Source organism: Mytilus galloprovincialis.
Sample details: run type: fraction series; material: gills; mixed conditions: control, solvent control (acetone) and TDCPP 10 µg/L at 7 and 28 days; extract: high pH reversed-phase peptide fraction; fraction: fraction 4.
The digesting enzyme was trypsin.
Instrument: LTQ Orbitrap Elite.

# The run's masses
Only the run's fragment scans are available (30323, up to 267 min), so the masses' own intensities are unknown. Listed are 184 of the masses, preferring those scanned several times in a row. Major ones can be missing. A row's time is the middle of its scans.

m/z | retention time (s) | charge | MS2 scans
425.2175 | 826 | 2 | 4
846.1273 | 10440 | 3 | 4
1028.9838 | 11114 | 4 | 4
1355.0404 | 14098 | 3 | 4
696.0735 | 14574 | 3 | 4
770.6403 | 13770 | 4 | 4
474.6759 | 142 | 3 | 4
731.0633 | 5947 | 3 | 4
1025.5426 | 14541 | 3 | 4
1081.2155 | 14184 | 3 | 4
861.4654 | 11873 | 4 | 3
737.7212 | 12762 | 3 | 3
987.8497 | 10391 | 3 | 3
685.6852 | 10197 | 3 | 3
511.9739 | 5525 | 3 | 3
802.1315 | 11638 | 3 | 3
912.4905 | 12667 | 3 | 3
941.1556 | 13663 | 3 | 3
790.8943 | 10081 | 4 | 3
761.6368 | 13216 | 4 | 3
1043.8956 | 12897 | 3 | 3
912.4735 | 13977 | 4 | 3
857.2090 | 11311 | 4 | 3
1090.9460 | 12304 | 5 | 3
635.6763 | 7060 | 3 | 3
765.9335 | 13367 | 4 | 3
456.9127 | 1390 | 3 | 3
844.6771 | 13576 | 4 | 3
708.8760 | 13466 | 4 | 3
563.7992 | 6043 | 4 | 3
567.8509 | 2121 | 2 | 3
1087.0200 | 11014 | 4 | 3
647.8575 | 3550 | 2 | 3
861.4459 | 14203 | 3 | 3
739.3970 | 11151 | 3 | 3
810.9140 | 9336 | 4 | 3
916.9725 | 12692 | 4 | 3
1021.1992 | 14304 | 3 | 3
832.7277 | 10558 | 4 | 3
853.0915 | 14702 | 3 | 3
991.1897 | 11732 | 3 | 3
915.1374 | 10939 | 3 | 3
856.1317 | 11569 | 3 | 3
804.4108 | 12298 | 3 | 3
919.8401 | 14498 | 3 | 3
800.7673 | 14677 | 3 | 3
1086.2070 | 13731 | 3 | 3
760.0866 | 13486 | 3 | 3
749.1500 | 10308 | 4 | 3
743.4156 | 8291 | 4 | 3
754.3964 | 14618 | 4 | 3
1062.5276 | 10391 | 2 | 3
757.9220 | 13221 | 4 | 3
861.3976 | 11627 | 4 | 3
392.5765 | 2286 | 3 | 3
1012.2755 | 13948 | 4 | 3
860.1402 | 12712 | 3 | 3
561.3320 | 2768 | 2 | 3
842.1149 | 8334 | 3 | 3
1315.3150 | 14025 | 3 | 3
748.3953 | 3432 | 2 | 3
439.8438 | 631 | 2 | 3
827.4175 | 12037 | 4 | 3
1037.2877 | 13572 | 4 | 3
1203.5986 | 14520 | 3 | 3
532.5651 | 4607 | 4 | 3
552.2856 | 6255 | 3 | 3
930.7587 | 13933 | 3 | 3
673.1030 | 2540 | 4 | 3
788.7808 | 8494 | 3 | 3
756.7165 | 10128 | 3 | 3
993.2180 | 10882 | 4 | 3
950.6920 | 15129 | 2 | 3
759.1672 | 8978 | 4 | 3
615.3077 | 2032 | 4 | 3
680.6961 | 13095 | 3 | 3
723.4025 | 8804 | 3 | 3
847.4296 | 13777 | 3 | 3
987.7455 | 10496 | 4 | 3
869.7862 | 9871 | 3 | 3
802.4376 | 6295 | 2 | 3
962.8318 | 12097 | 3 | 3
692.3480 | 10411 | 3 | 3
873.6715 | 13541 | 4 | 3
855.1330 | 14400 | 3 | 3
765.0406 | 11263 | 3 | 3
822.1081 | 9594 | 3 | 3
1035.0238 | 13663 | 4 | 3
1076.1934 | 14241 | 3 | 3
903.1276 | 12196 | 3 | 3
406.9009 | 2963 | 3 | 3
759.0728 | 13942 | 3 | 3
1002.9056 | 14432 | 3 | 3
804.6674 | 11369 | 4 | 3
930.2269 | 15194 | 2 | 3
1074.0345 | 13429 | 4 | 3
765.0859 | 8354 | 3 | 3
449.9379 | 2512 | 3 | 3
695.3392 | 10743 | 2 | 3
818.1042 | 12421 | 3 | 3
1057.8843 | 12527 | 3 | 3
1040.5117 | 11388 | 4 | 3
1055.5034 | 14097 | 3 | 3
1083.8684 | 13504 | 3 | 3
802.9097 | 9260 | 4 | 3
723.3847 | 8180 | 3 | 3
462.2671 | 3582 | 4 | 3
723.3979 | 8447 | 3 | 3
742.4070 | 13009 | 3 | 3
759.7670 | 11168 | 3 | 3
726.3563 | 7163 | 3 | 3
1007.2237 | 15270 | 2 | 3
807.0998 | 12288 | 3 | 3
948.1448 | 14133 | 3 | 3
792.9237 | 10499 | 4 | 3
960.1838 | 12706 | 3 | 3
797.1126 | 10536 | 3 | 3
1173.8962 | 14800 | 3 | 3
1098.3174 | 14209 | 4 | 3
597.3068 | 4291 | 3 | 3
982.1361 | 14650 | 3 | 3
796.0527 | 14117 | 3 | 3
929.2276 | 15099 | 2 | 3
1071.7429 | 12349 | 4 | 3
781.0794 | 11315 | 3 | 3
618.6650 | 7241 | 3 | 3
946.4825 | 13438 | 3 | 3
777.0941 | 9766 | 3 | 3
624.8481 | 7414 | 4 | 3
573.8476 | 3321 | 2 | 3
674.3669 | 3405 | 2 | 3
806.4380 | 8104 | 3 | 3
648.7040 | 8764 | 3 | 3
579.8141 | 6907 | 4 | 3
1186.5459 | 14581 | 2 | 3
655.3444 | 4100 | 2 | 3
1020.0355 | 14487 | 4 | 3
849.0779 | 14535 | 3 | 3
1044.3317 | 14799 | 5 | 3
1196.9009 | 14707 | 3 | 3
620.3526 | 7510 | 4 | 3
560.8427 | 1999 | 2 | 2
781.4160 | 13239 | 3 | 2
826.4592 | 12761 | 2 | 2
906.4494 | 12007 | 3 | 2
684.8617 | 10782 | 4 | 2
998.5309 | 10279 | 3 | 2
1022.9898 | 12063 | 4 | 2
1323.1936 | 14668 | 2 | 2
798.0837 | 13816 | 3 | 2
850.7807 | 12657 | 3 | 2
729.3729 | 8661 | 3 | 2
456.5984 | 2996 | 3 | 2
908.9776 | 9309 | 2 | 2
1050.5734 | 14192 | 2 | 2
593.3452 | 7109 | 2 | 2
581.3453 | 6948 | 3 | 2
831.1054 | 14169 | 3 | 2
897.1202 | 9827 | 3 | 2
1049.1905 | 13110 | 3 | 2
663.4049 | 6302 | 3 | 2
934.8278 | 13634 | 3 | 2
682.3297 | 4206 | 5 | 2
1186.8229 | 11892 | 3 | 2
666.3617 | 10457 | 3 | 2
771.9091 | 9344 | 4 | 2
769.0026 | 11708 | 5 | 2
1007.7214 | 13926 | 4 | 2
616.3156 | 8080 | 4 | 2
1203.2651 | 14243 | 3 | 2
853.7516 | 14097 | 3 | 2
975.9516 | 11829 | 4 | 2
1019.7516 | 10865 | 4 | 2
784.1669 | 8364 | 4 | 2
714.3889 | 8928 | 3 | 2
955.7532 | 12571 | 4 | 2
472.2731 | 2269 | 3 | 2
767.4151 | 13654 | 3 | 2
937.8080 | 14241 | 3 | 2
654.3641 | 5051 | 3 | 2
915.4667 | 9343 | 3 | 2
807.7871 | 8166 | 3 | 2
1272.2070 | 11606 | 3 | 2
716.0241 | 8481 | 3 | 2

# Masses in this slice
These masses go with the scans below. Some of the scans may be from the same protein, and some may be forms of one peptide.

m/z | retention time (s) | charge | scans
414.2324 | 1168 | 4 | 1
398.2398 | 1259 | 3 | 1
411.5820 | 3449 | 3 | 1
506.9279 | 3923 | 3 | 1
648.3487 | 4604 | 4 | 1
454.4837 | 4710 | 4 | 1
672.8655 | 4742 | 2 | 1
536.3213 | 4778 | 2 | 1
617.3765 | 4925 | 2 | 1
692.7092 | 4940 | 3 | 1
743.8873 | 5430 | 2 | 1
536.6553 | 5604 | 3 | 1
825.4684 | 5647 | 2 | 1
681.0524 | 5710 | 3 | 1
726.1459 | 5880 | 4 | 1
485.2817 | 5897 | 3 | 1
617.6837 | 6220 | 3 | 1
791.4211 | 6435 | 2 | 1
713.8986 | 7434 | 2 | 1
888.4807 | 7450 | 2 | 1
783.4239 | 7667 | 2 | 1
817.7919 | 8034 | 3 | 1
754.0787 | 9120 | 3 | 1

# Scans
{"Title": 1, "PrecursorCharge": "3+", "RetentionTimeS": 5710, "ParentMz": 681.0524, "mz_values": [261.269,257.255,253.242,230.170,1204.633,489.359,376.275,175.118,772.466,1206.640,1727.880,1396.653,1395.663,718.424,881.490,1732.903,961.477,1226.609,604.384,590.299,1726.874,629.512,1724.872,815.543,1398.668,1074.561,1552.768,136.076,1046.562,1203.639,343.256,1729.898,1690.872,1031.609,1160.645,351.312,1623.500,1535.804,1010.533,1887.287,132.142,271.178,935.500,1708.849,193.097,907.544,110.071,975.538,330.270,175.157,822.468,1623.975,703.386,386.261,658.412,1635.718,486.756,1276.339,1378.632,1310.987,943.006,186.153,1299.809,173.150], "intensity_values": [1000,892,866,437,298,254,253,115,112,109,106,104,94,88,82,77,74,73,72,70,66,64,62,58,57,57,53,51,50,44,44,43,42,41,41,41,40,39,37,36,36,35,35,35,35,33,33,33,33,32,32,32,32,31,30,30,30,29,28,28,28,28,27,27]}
Possible identities:
1. [+229.1629]-IK[+229.1629]DSEEYNDIK[+229.1629]: 99%
Assignments: imm Y = 136.076, intact tag = 230.170, b(1) = 343.256, y(1) = 376.275, y(2) = 489.359, y(3) = 604.384, y(4) = 718.424, b(3) = 815.543, y(5) = 881.490, y(6) = 1010.533, b(5) = 1031.609, b(6) = 1160.645, y(8) = 1226.609, b(9) = 1552.768

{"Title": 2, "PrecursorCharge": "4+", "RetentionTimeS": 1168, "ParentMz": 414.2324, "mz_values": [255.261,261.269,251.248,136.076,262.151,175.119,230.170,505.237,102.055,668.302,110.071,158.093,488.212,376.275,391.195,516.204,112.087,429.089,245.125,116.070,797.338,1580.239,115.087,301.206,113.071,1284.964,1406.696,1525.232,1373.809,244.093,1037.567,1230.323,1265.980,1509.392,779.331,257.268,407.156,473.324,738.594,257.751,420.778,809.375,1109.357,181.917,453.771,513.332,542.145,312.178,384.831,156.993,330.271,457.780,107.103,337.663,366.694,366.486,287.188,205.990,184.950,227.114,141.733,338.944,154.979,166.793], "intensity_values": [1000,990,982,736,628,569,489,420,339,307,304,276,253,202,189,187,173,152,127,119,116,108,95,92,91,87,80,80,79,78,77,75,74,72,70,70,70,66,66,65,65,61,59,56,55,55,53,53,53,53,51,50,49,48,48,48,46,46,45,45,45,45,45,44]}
Possible identities:
1. [+229.1629]-RK[+229.1629]NEYNESR: 99%
Assignments: imm E = 102.055, imm R-NH3 = 112.087, imm Y = 136.076, y(1)-NH3 = 158.093, y(1) = 175.119, intact tag = 230.170, y(2)-NH3 = 245.125, y(2) = 262.151, y(3) = 391.195, int(NEY) = 407.156, b(3)-NH3^2+ = 420.778, y(4)-NH3 = 488.212, y(4) = 505.237, y(5) = 668.302, y(6)-H2O = 779.331, y(6) = 797.338

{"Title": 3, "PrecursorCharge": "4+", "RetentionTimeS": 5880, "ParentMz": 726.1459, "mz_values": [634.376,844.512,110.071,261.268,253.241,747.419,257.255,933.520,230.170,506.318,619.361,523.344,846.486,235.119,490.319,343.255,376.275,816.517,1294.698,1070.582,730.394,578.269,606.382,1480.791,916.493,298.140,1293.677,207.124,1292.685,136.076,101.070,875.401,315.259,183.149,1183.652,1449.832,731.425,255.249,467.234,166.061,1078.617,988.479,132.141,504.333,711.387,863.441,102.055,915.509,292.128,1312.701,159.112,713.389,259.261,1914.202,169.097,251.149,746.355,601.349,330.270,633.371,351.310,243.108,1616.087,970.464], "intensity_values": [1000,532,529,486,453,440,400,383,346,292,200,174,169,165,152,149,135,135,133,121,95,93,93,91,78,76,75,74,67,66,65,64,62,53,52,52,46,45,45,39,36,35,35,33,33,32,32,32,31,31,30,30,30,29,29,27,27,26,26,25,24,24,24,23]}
Possible identities:
1. [+229.1629]-IYQPLPHTNQPAELHSVQENK[+229.1629]: 99%
Assignments: imm Q = 101.070, imm E = 102.055, imm H = 110.071, imm Y = 136.076, int(PA) = 169.097, int(PH-CO) = 207.124, intact tag = 230.170, int(PH) = 235.119, int(NQ) = 243.108, int(LH) = 251.149, int(YQ) = 292.128, int(PAE) = 298.140, a(1) = 315.259, b(1) = 343.255, y(1) = 376.275, y(2) = 490.319, b(2) = 506.318, int(PHTNQ) = 578.269, y(3)-H2O = 601.349, a(3) = 606.382, y(3) = 619.361, b(3) = 634.376, b(10)^2+ = 711.387, y(4)-NH3 = 730.394, b(4) = 731.425, y(4) = 747.419, a(5) = 816.517, b(5) = 844.512, y(5) = 846.486, y(6)-H2O = 915.509, b(14)^2+ = 916.493, y(6) = 933.520, y(7) = 1070.582, b(7) = 1078.617, y(8) = 1183.652, y(9)-H2O = 1294.698, y(9) = 1312.701, y(11) = 1480.791

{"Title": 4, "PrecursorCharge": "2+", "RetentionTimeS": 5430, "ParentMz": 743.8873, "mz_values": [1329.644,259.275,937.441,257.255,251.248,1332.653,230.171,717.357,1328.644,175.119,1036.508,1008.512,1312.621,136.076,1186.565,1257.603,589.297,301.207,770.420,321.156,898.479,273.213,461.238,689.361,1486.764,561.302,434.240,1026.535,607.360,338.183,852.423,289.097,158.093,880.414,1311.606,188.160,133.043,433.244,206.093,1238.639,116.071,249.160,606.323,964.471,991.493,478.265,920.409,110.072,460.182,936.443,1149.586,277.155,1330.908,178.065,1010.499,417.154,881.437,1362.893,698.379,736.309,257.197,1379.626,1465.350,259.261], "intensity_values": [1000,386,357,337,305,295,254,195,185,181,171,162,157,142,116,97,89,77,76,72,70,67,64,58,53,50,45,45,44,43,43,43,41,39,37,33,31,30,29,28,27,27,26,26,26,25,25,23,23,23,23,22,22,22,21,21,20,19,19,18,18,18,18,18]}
Possible identities:
1. [+229.1629]-AC[+57.0215]QQYGVLYR: 99%
Assignments: imm C(cam) = 133.043, imm Y = 136.076, y(1)-NH3 = 158.093, y(1) = 175.119, intact tag = 230.171, a(1) = 273.213, b(1) = 301.207, y(2)-NH3 = 321.156, y(2) = 338.183, int(C[+57.0215]QQ) = 417.154, a(2) = 433.244, y(3)-NH3 = 434.240, b(2) = 461.238, a(3) = 561.302, b(3) = 589.297, y(5) = 607.360, a(4) = 689.361, b(4) = 717.357, y(6) = 770.420, a(5) = 852.423, b(5) = 880.414, y(7) = 898.479, b(6)-NH3 = 920.409, b(6) = 937.441, a(7) = 1008.512, y(8) = 1026.535, b(7) = 1036.508, b(8) = 1149.586, y(9) = 1186.565, p = 1486.764

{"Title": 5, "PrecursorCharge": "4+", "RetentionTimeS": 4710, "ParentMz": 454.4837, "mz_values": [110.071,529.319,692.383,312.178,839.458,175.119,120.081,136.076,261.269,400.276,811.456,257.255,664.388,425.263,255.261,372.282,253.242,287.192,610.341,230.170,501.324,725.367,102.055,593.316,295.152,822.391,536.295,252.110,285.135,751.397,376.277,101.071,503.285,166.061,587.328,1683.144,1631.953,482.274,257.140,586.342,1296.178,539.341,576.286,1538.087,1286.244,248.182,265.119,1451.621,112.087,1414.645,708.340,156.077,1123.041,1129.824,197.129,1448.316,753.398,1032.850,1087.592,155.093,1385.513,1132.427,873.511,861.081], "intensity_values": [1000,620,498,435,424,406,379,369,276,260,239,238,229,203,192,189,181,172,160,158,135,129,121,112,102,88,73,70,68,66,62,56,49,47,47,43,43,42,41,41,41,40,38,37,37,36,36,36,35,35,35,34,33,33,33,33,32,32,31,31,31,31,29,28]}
Possible identities:
1. [+229.1629]-GLEYFHNN[+0.9840]GQIHR: 90%
Assignments: imm Q = 101.071, imm E = 102.055, imm H = 110.071, imm R-NH3 = 112.087, imm F = 120.081, imm Y = 136.076, y(1) = 175.119, intact tag = 230.170, int(HN) = 252.110, int(FH-CO) = 257.140, int(FH) = 285.135, b(1) = 287.192, y(2)-NH3 = 295.152, y(2) = 312.178, a(2) = 372.282, b(2) = 400.276, y(3) = 425.263, a(3) = 501.324, b(3) = 529.319, y(4)-NH3 = 536.295, y(5)-NH3 = 593.316, y(5) = 610.341, a(4) = 664.388, b(4) = 692.383, y(6) = 725.367, a(5) = 811.456, y(7)-NH3 = 822.391, b(5) = 839.458

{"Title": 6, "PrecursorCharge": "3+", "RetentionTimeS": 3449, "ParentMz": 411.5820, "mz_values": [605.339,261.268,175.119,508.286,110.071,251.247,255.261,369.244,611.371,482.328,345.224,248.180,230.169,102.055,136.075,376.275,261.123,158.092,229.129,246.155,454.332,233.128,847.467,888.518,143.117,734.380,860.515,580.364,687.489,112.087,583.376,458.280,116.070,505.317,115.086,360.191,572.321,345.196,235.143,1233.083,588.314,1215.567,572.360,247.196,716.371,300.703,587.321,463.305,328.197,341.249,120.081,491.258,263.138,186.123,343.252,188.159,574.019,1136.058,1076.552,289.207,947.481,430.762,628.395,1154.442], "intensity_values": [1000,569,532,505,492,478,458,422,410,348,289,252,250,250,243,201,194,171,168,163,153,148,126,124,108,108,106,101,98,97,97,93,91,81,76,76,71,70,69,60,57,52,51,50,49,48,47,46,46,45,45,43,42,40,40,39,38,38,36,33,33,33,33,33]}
Possible identities:
1. [+229.1629]-RLEPYVAR: 99%
Assignments: imm E = 102.055, imm R-NH3 = 112.087, imm Y = 136.075, y(1)-NH3 = 158.092, y(1) = 175.119, y(2)-NH3 = 229.129, intact tag = 230.169, int(PY-CO) = 233.128, int(YV-CO) = 235.143, y(2) = 246.155, int(PY) = 261.123, int(YV) = 263.138, y(3)-NH3 = 328.197, y(3) = 345.224, int(PYV) = 360.191, b(2)-NH3 = 482.328, y(4)-NH3 = 491.258, y(4) = 508.286, y(5)-NH3 = 588.314, y(5) = 605.339, b(3)-NH3 = 611.371, b(3) = 628.395, y(6)-H2O = 716.371, y(6) = 734.380, y(7) = 847.467, a(5) = 860.515, b(5) = 888.518

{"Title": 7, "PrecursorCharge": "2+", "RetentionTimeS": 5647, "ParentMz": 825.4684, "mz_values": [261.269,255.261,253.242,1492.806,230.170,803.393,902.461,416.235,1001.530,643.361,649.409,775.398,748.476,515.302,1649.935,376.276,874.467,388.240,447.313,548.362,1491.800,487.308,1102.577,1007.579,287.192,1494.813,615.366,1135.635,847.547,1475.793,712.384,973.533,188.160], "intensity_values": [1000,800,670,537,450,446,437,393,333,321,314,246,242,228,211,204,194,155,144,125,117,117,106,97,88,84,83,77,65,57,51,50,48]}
Possible identities:
1. [+229.1629]-GEVQC[+57.0215]VVTTAK[+229.1629]: 99%
Assignments: intact tag = 230.170, b(1) = 287.192, y(1) = 376.276, a(2) = 388.240, b(2) = 416.235, y(2) = 447.313, a(3) = 487.308, b(3) = 515.302, y(3) = 548.362, a(4) = 615.366, b(4) = 643.361, y(4) = 649.409, y(5) = 748.476, a(5) = 775.398, b(5) = 803.393, y(6) = 847.547, a(6) = 874.467, b(6) = 902.461, a(7) = 973.533, b(7) = 1001.530, y(7) = 1007.579, b(8) = 1102.577, y(8) = 1135.635, p = 1649.935

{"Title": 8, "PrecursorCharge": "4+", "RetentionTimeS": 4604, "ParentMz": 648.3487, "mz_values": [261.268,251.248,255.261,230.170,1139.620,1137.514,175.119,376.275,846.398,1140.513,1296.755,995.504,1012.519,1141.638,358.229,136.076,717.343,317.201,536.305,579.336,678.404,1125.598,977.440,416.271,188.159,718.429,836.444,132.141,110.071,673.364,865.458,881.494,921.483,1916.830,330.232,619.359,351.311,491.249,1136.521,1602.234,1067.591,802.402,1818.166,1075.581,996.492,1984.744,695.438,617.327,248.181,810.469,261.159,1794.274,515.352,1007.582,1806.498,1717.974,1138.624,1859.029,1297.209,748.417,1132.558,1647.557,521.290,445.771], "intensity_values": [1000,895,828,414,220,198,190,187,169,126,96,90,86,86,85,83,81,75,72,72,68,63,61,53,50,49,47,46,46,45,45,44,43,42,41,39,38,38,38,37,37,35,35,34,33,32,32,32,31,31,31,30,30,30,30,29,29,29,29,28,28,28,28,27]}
Possible identities:
1. [+229.1629]-QYK[+229.1629]DENTQLSDDYK[+229.1629]R: 90%
Assignments: imm Y = 136.076, y(1) = 175.119, intact tag = 230.170, a(1) = 330.232, b(1) = 358.229, y(2)-NH3 = 515.352, b(2) = 521.290, y(3)-NH3 = 678.404, y(3) = 695.438, y(4) = 810.469, y(6)-NH3 = 995.504, y(6) = 1012.519, y(7) = 1125.598
Probable co-eluting peptide: [+229.1629]-SVYVQDK[+229.1629] (2+, m/z 648.88): y(1) = 376.275, b(2) = 416.271, b(3) = 579.336, y(3) = 619.359, y(4) = 718.429, y(5) = 881.494, b(6) = 921.483

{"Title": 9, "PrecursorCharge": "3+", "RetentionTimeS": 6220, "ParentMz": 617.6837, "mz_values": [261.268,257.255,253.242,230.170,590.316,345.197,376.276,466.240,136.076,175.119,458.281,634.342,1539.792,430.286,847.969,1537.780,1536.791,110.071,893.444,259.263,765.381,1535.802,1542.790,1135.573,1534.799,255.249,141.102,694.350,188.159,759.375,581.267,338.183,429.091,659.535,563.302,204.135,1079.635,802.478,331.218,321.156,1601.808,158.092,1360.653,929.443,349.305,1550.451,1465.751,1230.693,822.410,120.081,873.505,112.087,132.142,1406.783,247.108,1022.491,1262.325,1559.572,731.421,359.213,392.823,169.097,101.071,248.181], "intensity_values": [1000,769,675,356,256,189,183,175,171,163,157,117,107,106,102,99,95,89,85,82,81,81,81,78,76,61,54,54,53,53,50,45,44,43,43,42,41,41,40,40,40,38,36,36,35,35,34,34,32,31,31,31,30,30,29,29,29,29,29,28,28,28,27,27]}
Possible identities:
1. [+229.1629]-EK[+229.1629]LEAQLDQYR: 99%
Assignments: imm Q = 101.071, imm R-NH3 = 112.087, imm Y = 136.076, y(1)-NH3 = 158.092, y(1) = 175.119, intact tag = 230.170, y(2)-NH3 = 321.156, a(1) = 331.218, y(2) = 338.183, b(1) = 359.213, y(3) = 466.240, y(4) = 581.267, y(5) = 694.350, y(6) = 822.410, y(7) = 893.444, y(8) = 1022.491, y(9) = 1135.573

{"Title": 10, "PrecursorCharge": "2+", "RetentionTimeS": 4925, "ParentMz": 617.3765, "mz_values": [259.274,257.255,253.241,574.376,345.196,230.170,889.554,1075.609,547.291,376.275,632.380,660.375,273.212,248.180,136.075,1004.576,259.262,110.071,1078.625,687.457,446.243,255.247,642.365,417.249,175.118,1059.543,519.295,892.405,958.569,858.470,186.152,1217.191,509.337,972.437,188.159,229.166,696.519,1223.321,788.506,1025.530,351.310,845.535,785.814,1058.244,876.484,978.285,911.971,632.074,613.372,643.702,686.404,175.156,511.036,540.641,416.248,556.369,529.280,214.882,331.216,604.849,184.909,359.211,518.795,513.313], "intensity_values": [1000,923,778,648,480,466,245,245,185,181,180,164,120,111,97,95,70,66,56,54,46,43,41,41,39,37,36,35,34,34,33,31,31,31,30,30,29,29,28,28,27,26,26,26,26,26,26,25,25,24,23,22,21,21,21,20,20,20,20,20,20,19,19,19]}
Possible identities: no peptide assigned

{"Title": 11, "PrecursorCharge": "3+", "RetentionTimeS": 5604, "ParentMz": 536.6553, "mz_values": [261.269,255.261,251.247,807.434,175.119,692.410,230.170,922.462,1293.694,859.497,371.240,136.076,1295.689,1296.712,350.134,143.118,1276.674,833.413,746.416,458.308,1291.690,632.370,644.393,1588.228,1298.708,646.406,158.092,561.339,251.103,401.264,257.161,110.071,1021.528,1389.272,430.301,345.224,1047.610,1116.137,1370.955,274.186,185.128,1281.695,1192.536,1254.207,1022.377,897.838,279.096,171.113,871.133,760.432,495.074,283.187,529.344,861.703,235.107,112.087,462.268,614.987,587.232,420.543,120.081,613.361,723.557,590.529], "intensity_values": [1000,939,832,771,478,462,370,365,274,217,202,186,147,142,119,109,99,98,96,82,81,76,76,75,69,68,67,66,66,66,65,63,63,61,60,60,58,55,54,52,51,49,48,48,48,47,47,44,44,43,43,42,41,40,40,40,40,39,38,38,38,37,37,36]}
Possible identities:
1. [+229.1629]-K[+229.1629]VN[+0.9840]DYALAVR: 99%
Assignments: imm R-NH3 = 112.087, imm Y = 136.076, y(1)-NH3 = 158.092, y(1) = 175.119, intact tag = 230.170, y(2)-NH3 = 257.161, y(2) = 274.186, y(3) = 345.224, int(DYA) = 350.134, b(3)^2+ = 401.264, y(4) = 458.308, y(5) = 529.344, b(7)^2+ = 632.370, y(6) = 692.410, y(7) = 807.434, y(8) = 922.462, y(9) = 1021.528

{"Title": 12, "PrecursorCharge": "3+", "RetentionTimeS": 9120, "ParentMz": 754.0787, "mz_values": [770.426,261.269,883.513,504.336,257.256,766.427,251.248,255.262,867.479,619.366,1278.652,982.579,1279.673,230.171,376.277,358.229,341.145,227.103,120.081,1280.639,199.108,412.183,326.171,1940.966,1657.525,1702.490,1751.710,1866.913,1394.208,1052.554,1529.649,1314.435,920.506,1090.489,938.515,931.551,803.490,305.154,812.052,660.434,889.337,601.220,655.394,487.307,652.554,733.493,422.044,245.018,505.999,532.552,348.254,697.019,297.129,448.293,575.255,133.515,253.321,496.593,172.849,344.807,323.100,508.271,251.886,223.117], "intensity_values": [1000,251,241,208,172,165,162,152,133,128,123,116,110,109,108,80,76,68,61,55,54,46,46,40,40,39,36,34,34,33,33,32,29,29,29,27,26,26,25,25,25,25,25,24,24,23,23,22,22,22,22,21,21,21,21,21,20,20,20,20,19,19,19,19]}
Possible identities:
1. [+229.1629]-QSPIDIVPENATFDQK[+229.1629]: 99%
Assignments: imm F = 120.081, int(PE-CO) = 199.108, int(PE) = 227.103, intact tag = 230.171, int(PID) = 326.171, int(PEN) = 341.145, b(1) = 358.229, y(1) = 376.277, int(PENA) = 412.183, y(2)-NH3 = 487.307, y(2) = 504.336, y(3) = 619.366, b(4) = 655.394, y(4) = 766.427, b(5) = 770.426, y(5) = 867.479, b(6) = 883.513, y(6)-H2O = 920.506, y(6) = 938.515, b(7) = 982.579, y(7) = 1052.554, y(9) = 1278.652

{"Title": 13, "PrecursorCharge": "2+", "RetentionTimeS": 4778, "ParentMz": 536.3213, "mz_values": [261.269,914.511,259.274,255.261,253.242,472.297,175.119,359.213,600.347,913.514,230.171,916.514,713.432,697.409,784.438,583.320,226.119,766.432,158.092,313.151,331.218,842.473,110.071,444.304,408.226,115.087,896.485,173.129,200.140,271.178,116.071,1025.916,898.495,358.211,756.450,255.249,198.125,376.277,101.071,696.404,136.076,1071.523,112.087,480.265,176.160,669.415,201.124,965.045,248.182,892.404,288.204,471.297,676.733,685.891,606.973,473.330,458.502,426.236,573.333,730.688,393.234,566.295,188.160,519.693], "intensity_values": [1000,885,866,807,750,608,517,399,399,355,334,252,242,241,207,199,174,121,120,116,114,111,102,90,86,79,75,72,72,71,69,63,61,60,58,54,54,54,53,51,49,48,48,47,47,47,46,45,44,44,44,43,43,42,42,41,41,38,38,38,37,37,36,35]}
Possible identities:
1. [+229.1629]-EIPQSLR: 95%
Assignments: imm Q = 101.071, imm R-NH3 = 112.087, y(1)-NH3 = 158.092, y(1) = 175.119, intact tag = 230.171, y(2)-NH3 = 271.178, y(2) = 288.204, int(PQS) = 313.151, a(1) = 331.218, y(3)-NH3 = 358.211, b(1) = 359.213, int(IPQS) = 426.236, a(2) = 444.304, b(2) = 472.297, y(5)-NH3 = 583.320, y(5) = 600.347, a(4) = 669.415, y(6)-NH3 = 696.404, b(4) = 697.409, y(6) = 713.432, a(5) = 756.450, b(5)-H2O = 766.432, b(5) = 784.438

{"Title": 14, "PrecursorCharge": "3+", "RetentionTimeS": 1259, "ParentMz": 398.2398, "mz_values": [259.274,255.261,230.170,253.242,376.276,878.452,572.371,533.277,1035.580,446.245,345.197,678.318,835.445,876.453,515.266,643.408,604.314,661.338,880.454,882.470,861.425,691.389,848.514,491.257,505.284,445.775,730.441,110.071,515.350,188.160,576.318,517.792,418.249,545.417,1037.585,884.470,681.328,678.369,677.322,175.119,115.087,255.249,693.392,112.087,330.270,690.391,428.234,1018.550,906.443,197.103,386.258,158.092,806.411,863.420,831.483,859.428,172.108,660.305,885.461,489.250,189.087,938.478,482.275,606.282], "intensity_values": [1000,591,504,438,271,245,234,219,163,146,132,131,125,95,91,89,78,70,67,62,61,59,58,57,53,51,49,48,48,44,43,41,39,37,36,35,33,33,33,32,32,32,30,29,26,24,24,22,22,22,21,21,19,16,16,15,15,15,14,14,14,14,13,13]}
Possible identities:
1. [+229.1629]-DTSAGRK[+229.1629]: 98%
Assignments: imm R-NH3 = 112.087, intact tag = 230.170, b(1) = 345.197, y(1) = 376.276, a(2) = 418.249, b(2)-H2O = 428.234, b(2) = 446.245, a(3) = 505.284, b(3)-H2O = 515.266, y(2)-NH3 = 515.350, b(3) = 533.277, y(3)-NH3 = 572.371, a(4) = 576.318, b(4) = 604.314, y(4)-NH3 = 643.408, b(5) = 661.338, y(5)-NH3 = 730.441, y(6)-NH3 = 831.483, y(6) = 848.514

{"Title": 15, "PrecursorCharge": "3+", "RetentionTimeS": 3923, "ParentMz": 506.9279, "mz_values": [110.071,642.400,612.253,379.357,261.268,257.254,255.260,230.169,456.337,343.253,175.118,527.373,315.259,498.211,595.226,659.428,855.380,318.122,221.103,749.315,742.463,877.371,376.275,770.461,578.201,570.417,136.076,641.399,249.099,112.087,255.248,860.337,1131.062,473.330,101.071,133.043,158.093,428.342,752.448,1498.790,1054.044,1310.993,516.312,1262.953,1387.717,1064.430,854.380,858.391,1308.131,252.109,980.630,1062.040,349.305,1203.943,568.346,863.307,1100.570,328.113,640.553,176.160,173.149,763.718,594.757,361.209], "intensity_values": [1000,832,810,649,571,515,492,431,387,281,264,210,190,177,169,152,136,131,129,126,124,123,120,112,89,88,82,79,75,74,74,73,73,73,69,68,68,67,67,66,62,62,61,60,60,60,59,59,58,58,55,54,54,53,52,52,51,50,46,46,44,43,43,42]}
Possible identities:
1. [+229.1629]-LLADQHNYC[+57.0215]R: 99%
Assignments: imm Q = 101.071, imm H = 110.071, imm R-NH3 = 112.087, imm C(cam) = 133.043, imm Y = 136.076, y(1)-NH3 = 158.093, y(1) = 175.118, intact tag = 230.169, int(HN) = 252.109, a(1) = 315.259, y(2)-NH3 = 318.122, b(1) = 343.253, a(2) = 428.342, b(2) = 456.337, y(3) = 498.211, b(3) = 527.373, y(4)-NH3 = 595.226, y(4) = 612.253, b(4) = 642.400, a(5) = 742.463, y(5) = 749.315, b(5)-H2O = 752.448, b(5) = 770.461, y(6)-NH3 = 860.337, y(6) = 877.371

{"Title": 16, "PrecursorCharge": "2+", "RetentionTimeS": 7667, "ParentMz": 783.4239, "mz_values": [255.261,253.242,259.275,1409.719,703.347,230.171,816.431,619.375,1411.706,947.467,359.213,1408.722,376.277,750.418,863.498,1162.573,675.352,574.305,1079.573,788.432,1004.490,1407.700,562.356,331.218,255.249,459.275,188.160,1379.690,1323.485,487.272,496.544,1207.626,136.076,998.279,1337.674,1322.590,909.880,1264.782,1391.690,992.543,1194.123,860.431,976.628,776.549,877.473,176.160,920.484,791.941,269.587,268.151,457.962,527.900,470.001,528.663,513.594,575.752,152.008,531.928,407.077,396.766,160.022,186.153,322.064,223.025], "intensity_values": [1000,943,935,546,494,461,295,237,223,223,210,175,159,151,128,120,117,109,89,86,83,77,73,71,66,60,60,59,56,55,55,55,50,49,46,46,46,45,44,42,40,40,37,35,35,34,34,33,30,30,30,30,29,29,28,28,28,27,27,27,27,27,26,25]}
Possible identities:
1. [+229.1629]-EQSELMGWK[+229.1629]: 99%
Assignments: intact tag = 230.171, a(1) = 331.218, b(1) = 359.213, y(1) = 376.277, a(2) = 459.275, b(2) = 487.272, y(2) = 562.356, b(3) = 574.305, y(3) = 619.375, a(4) = 675.352, b(4) = 703.347, y(4) = 750.418, a(5) = 788.432, b(5) = 816.431, y(5) = 863.498, b(6) = 947.467, y(6) = 992.543, b(7) = 1004.490, y(7) = 1079.573, y(8) = 1207.626

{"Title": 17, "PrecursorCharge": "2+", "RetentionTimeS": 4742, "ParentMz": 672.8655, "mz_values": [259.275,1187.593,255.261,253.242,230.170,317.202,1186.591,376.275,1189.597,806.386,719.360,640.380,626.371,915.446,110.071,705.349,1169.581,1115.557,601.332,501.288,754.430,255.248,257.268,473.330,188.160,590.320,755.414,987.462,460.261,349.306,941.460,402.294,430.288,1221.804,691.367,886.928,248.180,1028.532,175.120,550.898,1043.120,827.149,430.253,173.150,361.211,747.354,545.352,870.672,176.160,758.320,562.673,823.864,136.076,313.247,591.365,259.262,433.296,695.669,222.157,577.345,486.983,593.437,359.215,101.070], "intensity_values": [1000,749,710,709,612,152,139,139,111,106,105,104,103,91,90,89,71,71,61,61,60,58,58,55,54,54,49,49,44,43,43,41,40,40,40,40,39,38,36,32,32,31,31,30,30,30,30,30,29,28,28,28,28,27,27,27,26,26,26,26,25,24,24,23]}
Possible identities:
1. [+229.1629]-SIC[+57.0215]ESYK[+229.1629]: 90%
Assignments: imm Y = 136.076, intact tag = 230.170, b(1) = 317.202, y(1) = 376.275, a(2) = 402.294, b(2) = 430.288, b(3) = 590.320, y(3) = 626.371, a(4) = 691.367, b(4) = 719.360, y(4) = 755.414, b(5) = 806.386, y(5) = 915.446, y(6) = 1028.532

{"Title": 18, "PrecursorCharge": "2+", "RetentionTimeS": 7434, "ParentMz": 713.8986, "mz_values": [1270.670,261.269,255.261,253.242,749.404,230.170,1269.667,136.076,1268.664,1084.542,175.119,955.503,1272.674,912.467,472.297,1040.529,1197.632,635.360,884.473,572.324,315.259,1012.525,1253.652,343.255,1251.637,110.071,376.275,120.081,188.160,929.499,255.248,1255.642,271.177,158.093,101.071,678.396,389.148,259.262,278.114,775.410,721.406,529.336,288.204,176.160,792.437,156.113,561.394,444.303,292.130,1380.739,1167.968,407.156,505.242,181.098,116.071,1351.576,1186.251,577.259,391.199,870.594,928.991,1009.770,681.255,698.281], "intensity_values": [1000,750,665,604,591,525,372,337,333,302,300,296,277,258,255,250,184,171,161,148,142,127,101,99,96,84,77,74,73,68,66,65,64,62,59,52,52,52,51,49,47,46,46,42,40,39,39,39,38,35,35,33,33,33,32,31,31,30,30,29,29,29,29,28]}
Possible identities:
1. [+229.1629]-LEYNYQVLR: 99%
Assignments: imm Q = 101.071, imm Y = 136.076, y(1)-NH3 = 158.093, y(1) = 175.119, intact tag = 230.170, y(2)-NH3 = 271.177, y(2) = 288.204, a(1) = 315.259, b(1) = 343.255, int(EYN-H2O) = 389.148, int(YQV) = 391.199, int(EYN) = 407.156, a(2) = 444.303, b(2) = 472.297, int(NYQV) = 505.242, b(3) = 635.360, y(5) = 678.396, a(4) = 721.406, b(4) = 749.404, y(6)-NH3 = 775.410, y(6) = 792.437, a(5) = 884.473, b(5) = 912.467, y(7) = 955.503, a(6) = 1012.525, b(6) = 1040.529, y(8) = 1084.542

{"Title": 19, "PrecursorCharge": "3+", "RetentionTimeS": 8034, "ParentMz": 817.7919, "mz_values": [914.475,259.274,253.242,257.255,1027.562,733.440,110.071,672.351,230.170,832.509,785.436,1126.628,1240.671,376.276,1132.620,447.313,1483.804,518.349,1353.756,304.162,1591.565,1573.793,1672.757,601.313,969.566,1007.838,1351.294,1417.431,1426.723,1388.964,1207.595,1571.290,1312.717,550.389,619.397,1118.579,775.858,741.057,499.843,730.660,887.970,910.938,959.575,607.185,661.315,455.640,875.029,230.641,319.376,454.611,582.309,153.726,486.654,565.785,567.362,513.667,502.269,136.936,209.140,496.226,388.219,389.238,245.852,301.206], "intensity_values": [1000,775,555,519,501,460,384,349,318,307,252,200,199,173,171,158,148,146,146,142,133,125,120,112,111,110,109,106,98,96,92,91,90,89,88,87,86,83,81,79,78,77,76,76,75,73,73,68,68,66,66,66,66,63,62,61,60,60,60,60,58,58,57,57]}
Possible identities:
1. [+229.1629]-QNEALEIVNLEHVNTAAK[+229.1629]: 99%
Assignments: imm H = 110.071, intact tag = 230.170, y(1) = 376.276, y(2) = 447.313, y(3) = 518.349, b(3) = 601.313, y(4) = 619.397, b(4) = 672.351, y(5) = 733.440, b(5) = 785.436, y(6) = 832.509, b(6) = 914.475, y(7) = 969.566, b(7) = 1027.562, b(8) = 1126.628, b(9) = 1240.671, b(10) = 1353.756

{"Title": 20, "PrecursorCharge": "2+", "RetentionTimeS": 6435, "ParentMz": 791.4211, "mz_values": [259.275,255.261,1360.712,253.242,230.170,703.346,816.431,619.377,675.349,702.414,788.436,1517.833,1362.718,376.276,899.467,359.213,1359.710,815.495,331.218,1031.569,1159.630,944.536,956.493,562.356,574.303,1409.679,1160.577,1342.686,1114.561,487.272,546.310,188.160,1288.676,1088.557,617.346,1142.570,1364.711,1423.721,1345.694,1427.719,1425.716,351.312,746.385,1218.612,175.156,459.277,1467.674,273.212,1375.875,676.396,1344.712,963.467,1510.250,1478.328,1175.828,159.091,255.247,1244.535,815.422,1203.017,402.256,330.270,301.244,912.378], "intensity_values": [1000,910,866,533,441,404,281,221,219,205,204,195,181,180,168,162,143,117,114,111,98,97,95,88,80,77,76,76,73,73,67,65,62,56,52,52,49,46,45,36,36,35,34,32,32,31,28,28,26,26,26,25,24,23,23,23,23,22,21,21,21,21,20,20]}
Relative to scan 16, the neutral mass is about 15.99 Da heavier. Shared peaks include that scan's b(1), b(2), b(3), b(4), b(5), y(1), y(2) and y(3). Moved by the same mass: scan 16's b(6) to 963.467.
Possible identities:
1. [+229.1629]-EQSELM[+15.9949]GWK[+229.1629]: 99%
Assignments: imm W = 159.091, intact tag = 230.170, a(1) = 331.218, b(1) = 359.213, y(1) = 376.276, a(2) = 459.277, b(2) = 487.272, a(3) = 546.310, y(2) = 562.356, b(3) = 574.303, y(3) = 619.377, a(4) = 675.349, y(4)-CH4SO = 702.414, b(4) = 703.346, a(5) = 788.436, y(5)-CH4SO = 815.495, b(5) = 816.431, b(6)-CH4SO = 899.467, y(6)-CH4SO = 944.536, b(7)-CH4SO = 956.493, b(6) = 963.467, y(7)-CH4SO = 1031.569, b(8)-CH4SO = 1142.570, y(8)-CH4SO = 1159.630

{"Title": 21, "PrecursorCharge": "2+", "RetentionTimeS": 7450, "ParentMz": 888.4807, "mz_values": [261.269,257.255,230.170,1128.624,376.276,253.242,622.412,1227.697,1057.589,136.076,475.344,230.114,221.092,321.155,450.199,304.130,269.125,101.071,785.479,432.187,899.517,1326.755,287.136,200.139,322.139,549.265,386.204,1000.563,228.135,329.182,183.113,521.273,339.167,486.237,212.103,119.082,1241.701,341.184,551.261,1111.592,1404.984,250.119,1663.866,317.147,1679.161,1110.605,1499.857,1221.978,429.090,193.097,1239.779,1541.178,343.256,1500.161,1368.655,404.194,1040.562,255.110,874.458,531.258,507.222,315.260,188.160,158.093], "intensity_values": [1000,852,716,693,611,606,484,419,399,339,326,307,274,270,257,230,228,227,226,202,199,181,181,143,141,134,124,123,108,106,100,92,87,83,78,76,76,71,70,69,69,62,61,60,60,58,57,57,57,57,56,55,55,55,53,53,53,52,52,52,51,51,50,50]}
Possible identities:
1. YGTQVVAGTNYFVK[+229.1629]: 99%
Assignments: imm Q = 101.071, imm Y = 136.076, a(2) = 193.097, int(QV-CO) = 200.139, int(TQ-H2O) = 212.103, b(2) = 221.092, int(QV) = 228.135, int(TQ) = 230.114, intact tag = 230.170, int(GTQ-H2O) = 269.125, int(GTQ) = 287.136, b(3)-H2O = 304.130, b(3) = 322.139, int(TQV) = 329.182, y(1) = 376.276, int(GTQV) = 386.204, b(4)-H2O = 432.187, b(4) = 450.199, y(2) = 475.344, a(5) = 521.273, b(5)-H2O = 531.258, b(5) = 549.265, y(3) = 622.412, y(4) = 785.479, y(5) = 899.517, y(6) = 1000.563, y(7)-NH3 = 1040.562, y(7) = 1057.589, y(8)-H2O = 1110.605, y(8)-NH3 = 1111.592, y(8) = 1128.624, y(9) = 1227.697, y(10) = 1326.755

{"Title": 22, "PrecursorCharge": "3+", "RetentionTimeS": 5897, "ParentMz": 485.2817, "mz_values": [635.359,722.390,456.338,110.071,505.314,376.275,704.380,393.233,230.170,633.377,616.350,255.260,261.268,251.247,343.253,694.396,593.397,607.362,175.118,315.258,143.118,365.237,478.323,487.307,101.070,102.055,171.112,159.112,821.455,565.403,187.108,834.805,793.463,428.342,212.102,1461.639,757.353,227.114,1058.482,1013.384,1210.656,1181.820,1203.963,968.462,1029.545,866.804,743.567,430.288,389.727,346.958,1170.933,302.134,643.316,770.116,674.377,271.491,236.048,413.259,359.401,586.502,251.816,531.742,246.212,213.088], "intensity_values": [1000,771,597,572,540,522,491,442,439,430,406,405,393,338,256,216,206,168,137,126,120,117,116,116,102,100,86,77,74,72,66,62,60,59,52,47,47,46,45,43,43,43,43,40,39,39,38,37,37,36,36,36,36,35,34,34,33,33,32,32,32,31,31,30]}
Possible identities:
1. [+229.1629]-YLESVQEK[+229.1629]: 99%
Assignments: imm Q = 101.070, imm E = 102.055, int(SV-CO) = 159.112, int(SV) = 187.108, intact tag = 230.170, a(1) = 365.237, y(1) = 376.275, b(1) = 393.233, a(2) = 478.323, y(2)-H2O = 487.307, y(2) = 505.314, a(3) = 607.362, y(3)-NH3 = 616.350, y(3) = 633.377, b(3) = 635.359, a(4) = 694.396, b(4)-H2O = 704.380, b(4) = 722.390, a(5) = 793.463, b(5) = 821.455

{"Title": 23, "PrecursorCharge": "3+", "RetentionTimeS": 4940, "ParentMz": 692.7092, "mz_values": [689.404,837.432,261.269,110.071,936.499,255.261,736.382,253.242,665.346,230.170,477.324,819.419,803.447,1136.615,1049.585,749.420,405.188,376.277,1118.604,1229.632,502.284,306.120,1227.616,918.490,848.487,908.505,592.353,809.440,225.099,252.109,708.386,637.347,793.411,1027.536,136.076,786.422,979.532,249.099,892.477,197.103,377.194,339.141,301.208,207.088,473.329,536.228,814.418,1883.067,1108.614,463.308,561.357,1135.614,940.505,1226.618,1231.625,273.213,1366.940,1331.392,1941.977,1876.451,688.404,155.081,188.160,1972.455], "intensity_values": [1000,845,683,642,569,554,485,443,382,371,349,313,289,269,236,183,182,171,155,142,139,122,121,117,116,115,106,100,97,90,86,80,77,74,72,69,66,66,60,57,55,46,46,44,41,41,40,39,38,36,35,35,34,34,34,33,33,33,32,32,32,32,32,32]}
Possible identities:
1. [+229.1629]-ASGGYATVISHNPDTK[+229.1629]: 99%
Assignments: imm H = 110.071, imm Y = 136.076, int(SH-CO) = 197.103, int(SH-H2O) = 207.088, int(SH) = 225.099, intact tag = 230.170, int(HN) = 252.109, a(1) = 273.213, b(1) = 301.208, int(SHN) = 339.141, y(1) = 376.277, y(2) = 477.324, b(4) = 502.284, y(3) = 592.353, b(11)^2+ = 637.347, b(5) = 665.346, y(4) = 689.404, a(6) = 708.386, b(6) = 736.382, y(5)-NH3 = 786.422, y(5) = 803.447, a(7) = 809.440, b(7)-H2O = 819.419, b(7) = 837.432, a(8) = 908.505, b(8)-H2O = 918.490, b(8) = 936.499, y(6) = 940.505, y(7) = 1027.536, b(9) = 1049.585, b(10)-H2O = 1118.604, b(10) = 1136.615

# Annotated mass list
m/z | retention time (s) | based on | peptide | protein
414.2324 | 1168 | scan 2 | [+229.1629]-RK[+229.1629]NEYNESR | Spermatogenesis-associated protein 1 C-terminal domain-containing protein (A0A8B6E8T9)
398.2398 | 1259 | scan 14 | [+229.1629]-DTSAGRK[+229.1629] | Large ribosomal subunit protein uL2 (A0A8B6C5C7)
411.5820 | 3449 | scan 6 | [+229.1629]-RLEPYVAR | Protein phosphatase 1 regulatory subunit 32 (A0A8B6DUH0)
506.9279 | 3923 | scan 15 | [+229.1629]-LLADQHNYC[+57.0215]R | C-type lectin domain-containing protein (A0A8B6H0Z3)
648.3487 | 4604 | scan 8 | [+229.1629]-QYK[+229.1629]DENTQLSDDYK[+229.1629]R | Dynein regulatry complex protein 1 (A0A8B6DGU4)
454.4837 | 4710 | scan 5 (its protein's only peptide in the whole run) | [+229.1629]-GLEYFHNN[+0.9840]GQIHR | non-specific serine/threonine protein kinase (A0A8B6GST0) (rests on one peptide)
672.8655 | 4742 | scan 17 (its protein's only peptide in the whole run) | [+229.1629]-SIC[+57.0215]ESYK[+229.1629] | Protein kinase domain-containing protein (A0A8B6DPF9) (rests on one peptide)
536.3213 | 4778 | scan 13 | [+229.1629]-EIPQSLR | Dynein regulatry complex protein 1 (A0A8B6DGU4)
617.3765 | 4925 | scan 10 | unlabelled | -
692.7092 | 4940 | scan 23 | [+229.1629]-ASGGYATVISHNPDTK[+229.1629] | Large ribosomal subunit protein uL2 (A0A8B6C5C7)
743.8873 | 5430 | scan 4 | [+229.1629]-AC[+57.0215]QQYGVLYR | Malic enzyme (A0A8B6DP52)
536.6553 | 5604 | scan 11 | [+229.1629]-K[+229.1629]VN[+0.9840]DYALAVR | Cytochrome c oxidase subunit 5A, mitochondrial (A0A8B6C1B9)
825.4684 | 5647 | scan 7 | [+229.1629]-GEVQC[+57.0215]VVTTAK[+229.1629] | Oligomycin sensitivity conferral protein (A0A8B6F8A8)
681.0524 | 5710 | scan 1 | [+229.1629]-IK[+229.1629]DSEEYNDIK[+229.1629] | Dynein regulatry complex protein 1 (A0A8B6DGU4)
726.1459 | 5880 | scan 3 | [+229.1629]-IYQPLPHTNQPAELHSVQENK[+229.1629] | Cystatin-A/B (A0A8B6BWY3)
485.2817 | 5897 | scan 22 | [+229.1629]-YLESVQEK[+229.1629] | Cytochrome c oxidase subunit 5A, mitochondrial (A0A8B6C1B9)
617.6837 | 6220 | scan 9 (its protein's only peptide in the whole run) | [+229.1629]-EK[+229.1629]LEAQLDQYR | Ankyrin repeat domain-containing protein 42 (A0A8B6BDE4) (rests on one peptide)
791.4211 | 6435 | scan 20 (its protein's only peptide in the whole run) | [+229.1629]-EQSELM[+15.9949]GWK[+229.1629] | Uncharacterized protein (A0A8B6BGR1) (rests on one peptide)
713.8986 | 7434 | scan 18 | [+229.1629]-LEYNYQVLR | Dynein regulatry complex protein 1 (A0A8B6DGU4)
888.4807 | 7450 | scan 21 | YGTQVVAGTNYFVK[+229.1629] | Cystatin-A/B (A0A8B6BWY3)
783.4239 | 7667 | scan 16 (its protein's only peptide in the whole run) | [+229.1629]-EQSELMGWK[+229.1629] | Uncharacterized protein (A0A8B6BGR1) (rests on one peptide)
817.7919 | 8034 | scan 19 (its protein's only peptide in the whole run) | [+229.1629]-QNEALEIVNLEHVNTAAK[+229.1629] | Myosin III (A0A8B6BZR5) (rests on one peptide)
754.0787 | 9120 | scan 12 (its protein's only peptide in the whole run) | [+229.1629]-QSPIDIVPENATFDQK[+229.1629] | Carbonic anhydrase (A0A8B6EJ38) (rests on one peptide)

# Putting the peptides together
- Scans 1, 8, 13 and 18: 4 peptides of Dynein regulatry complex protein 1 (MGAL_10B004609, A0A8B6DGU4). These scans cover residues 135-141, 265-275, 303-311 and 348-362 of its 735 residues.
- Scans 3 and 21: 2 peptides of Cystatin-A/B (MGAL_10B028728, A0A8B6BWY3). These scans cover residues 43-56 and 69-89 of its 98 residues.
- Scans 11 and 22: 2 peptides of Cytochrome c oxidase subunit 5A, mitochondrial (MGAL_10B070597, A0A8B6C1B9). These scans cover residues 155-172 of its 218 residues.
- Scans 14 and 23: 2 peptides of Large ribosomal subunit protein uL2 (MGAL_10B002447, A0A8B6C5C7). These scans cover residues 129-144 and 228-234 of its 260 residues.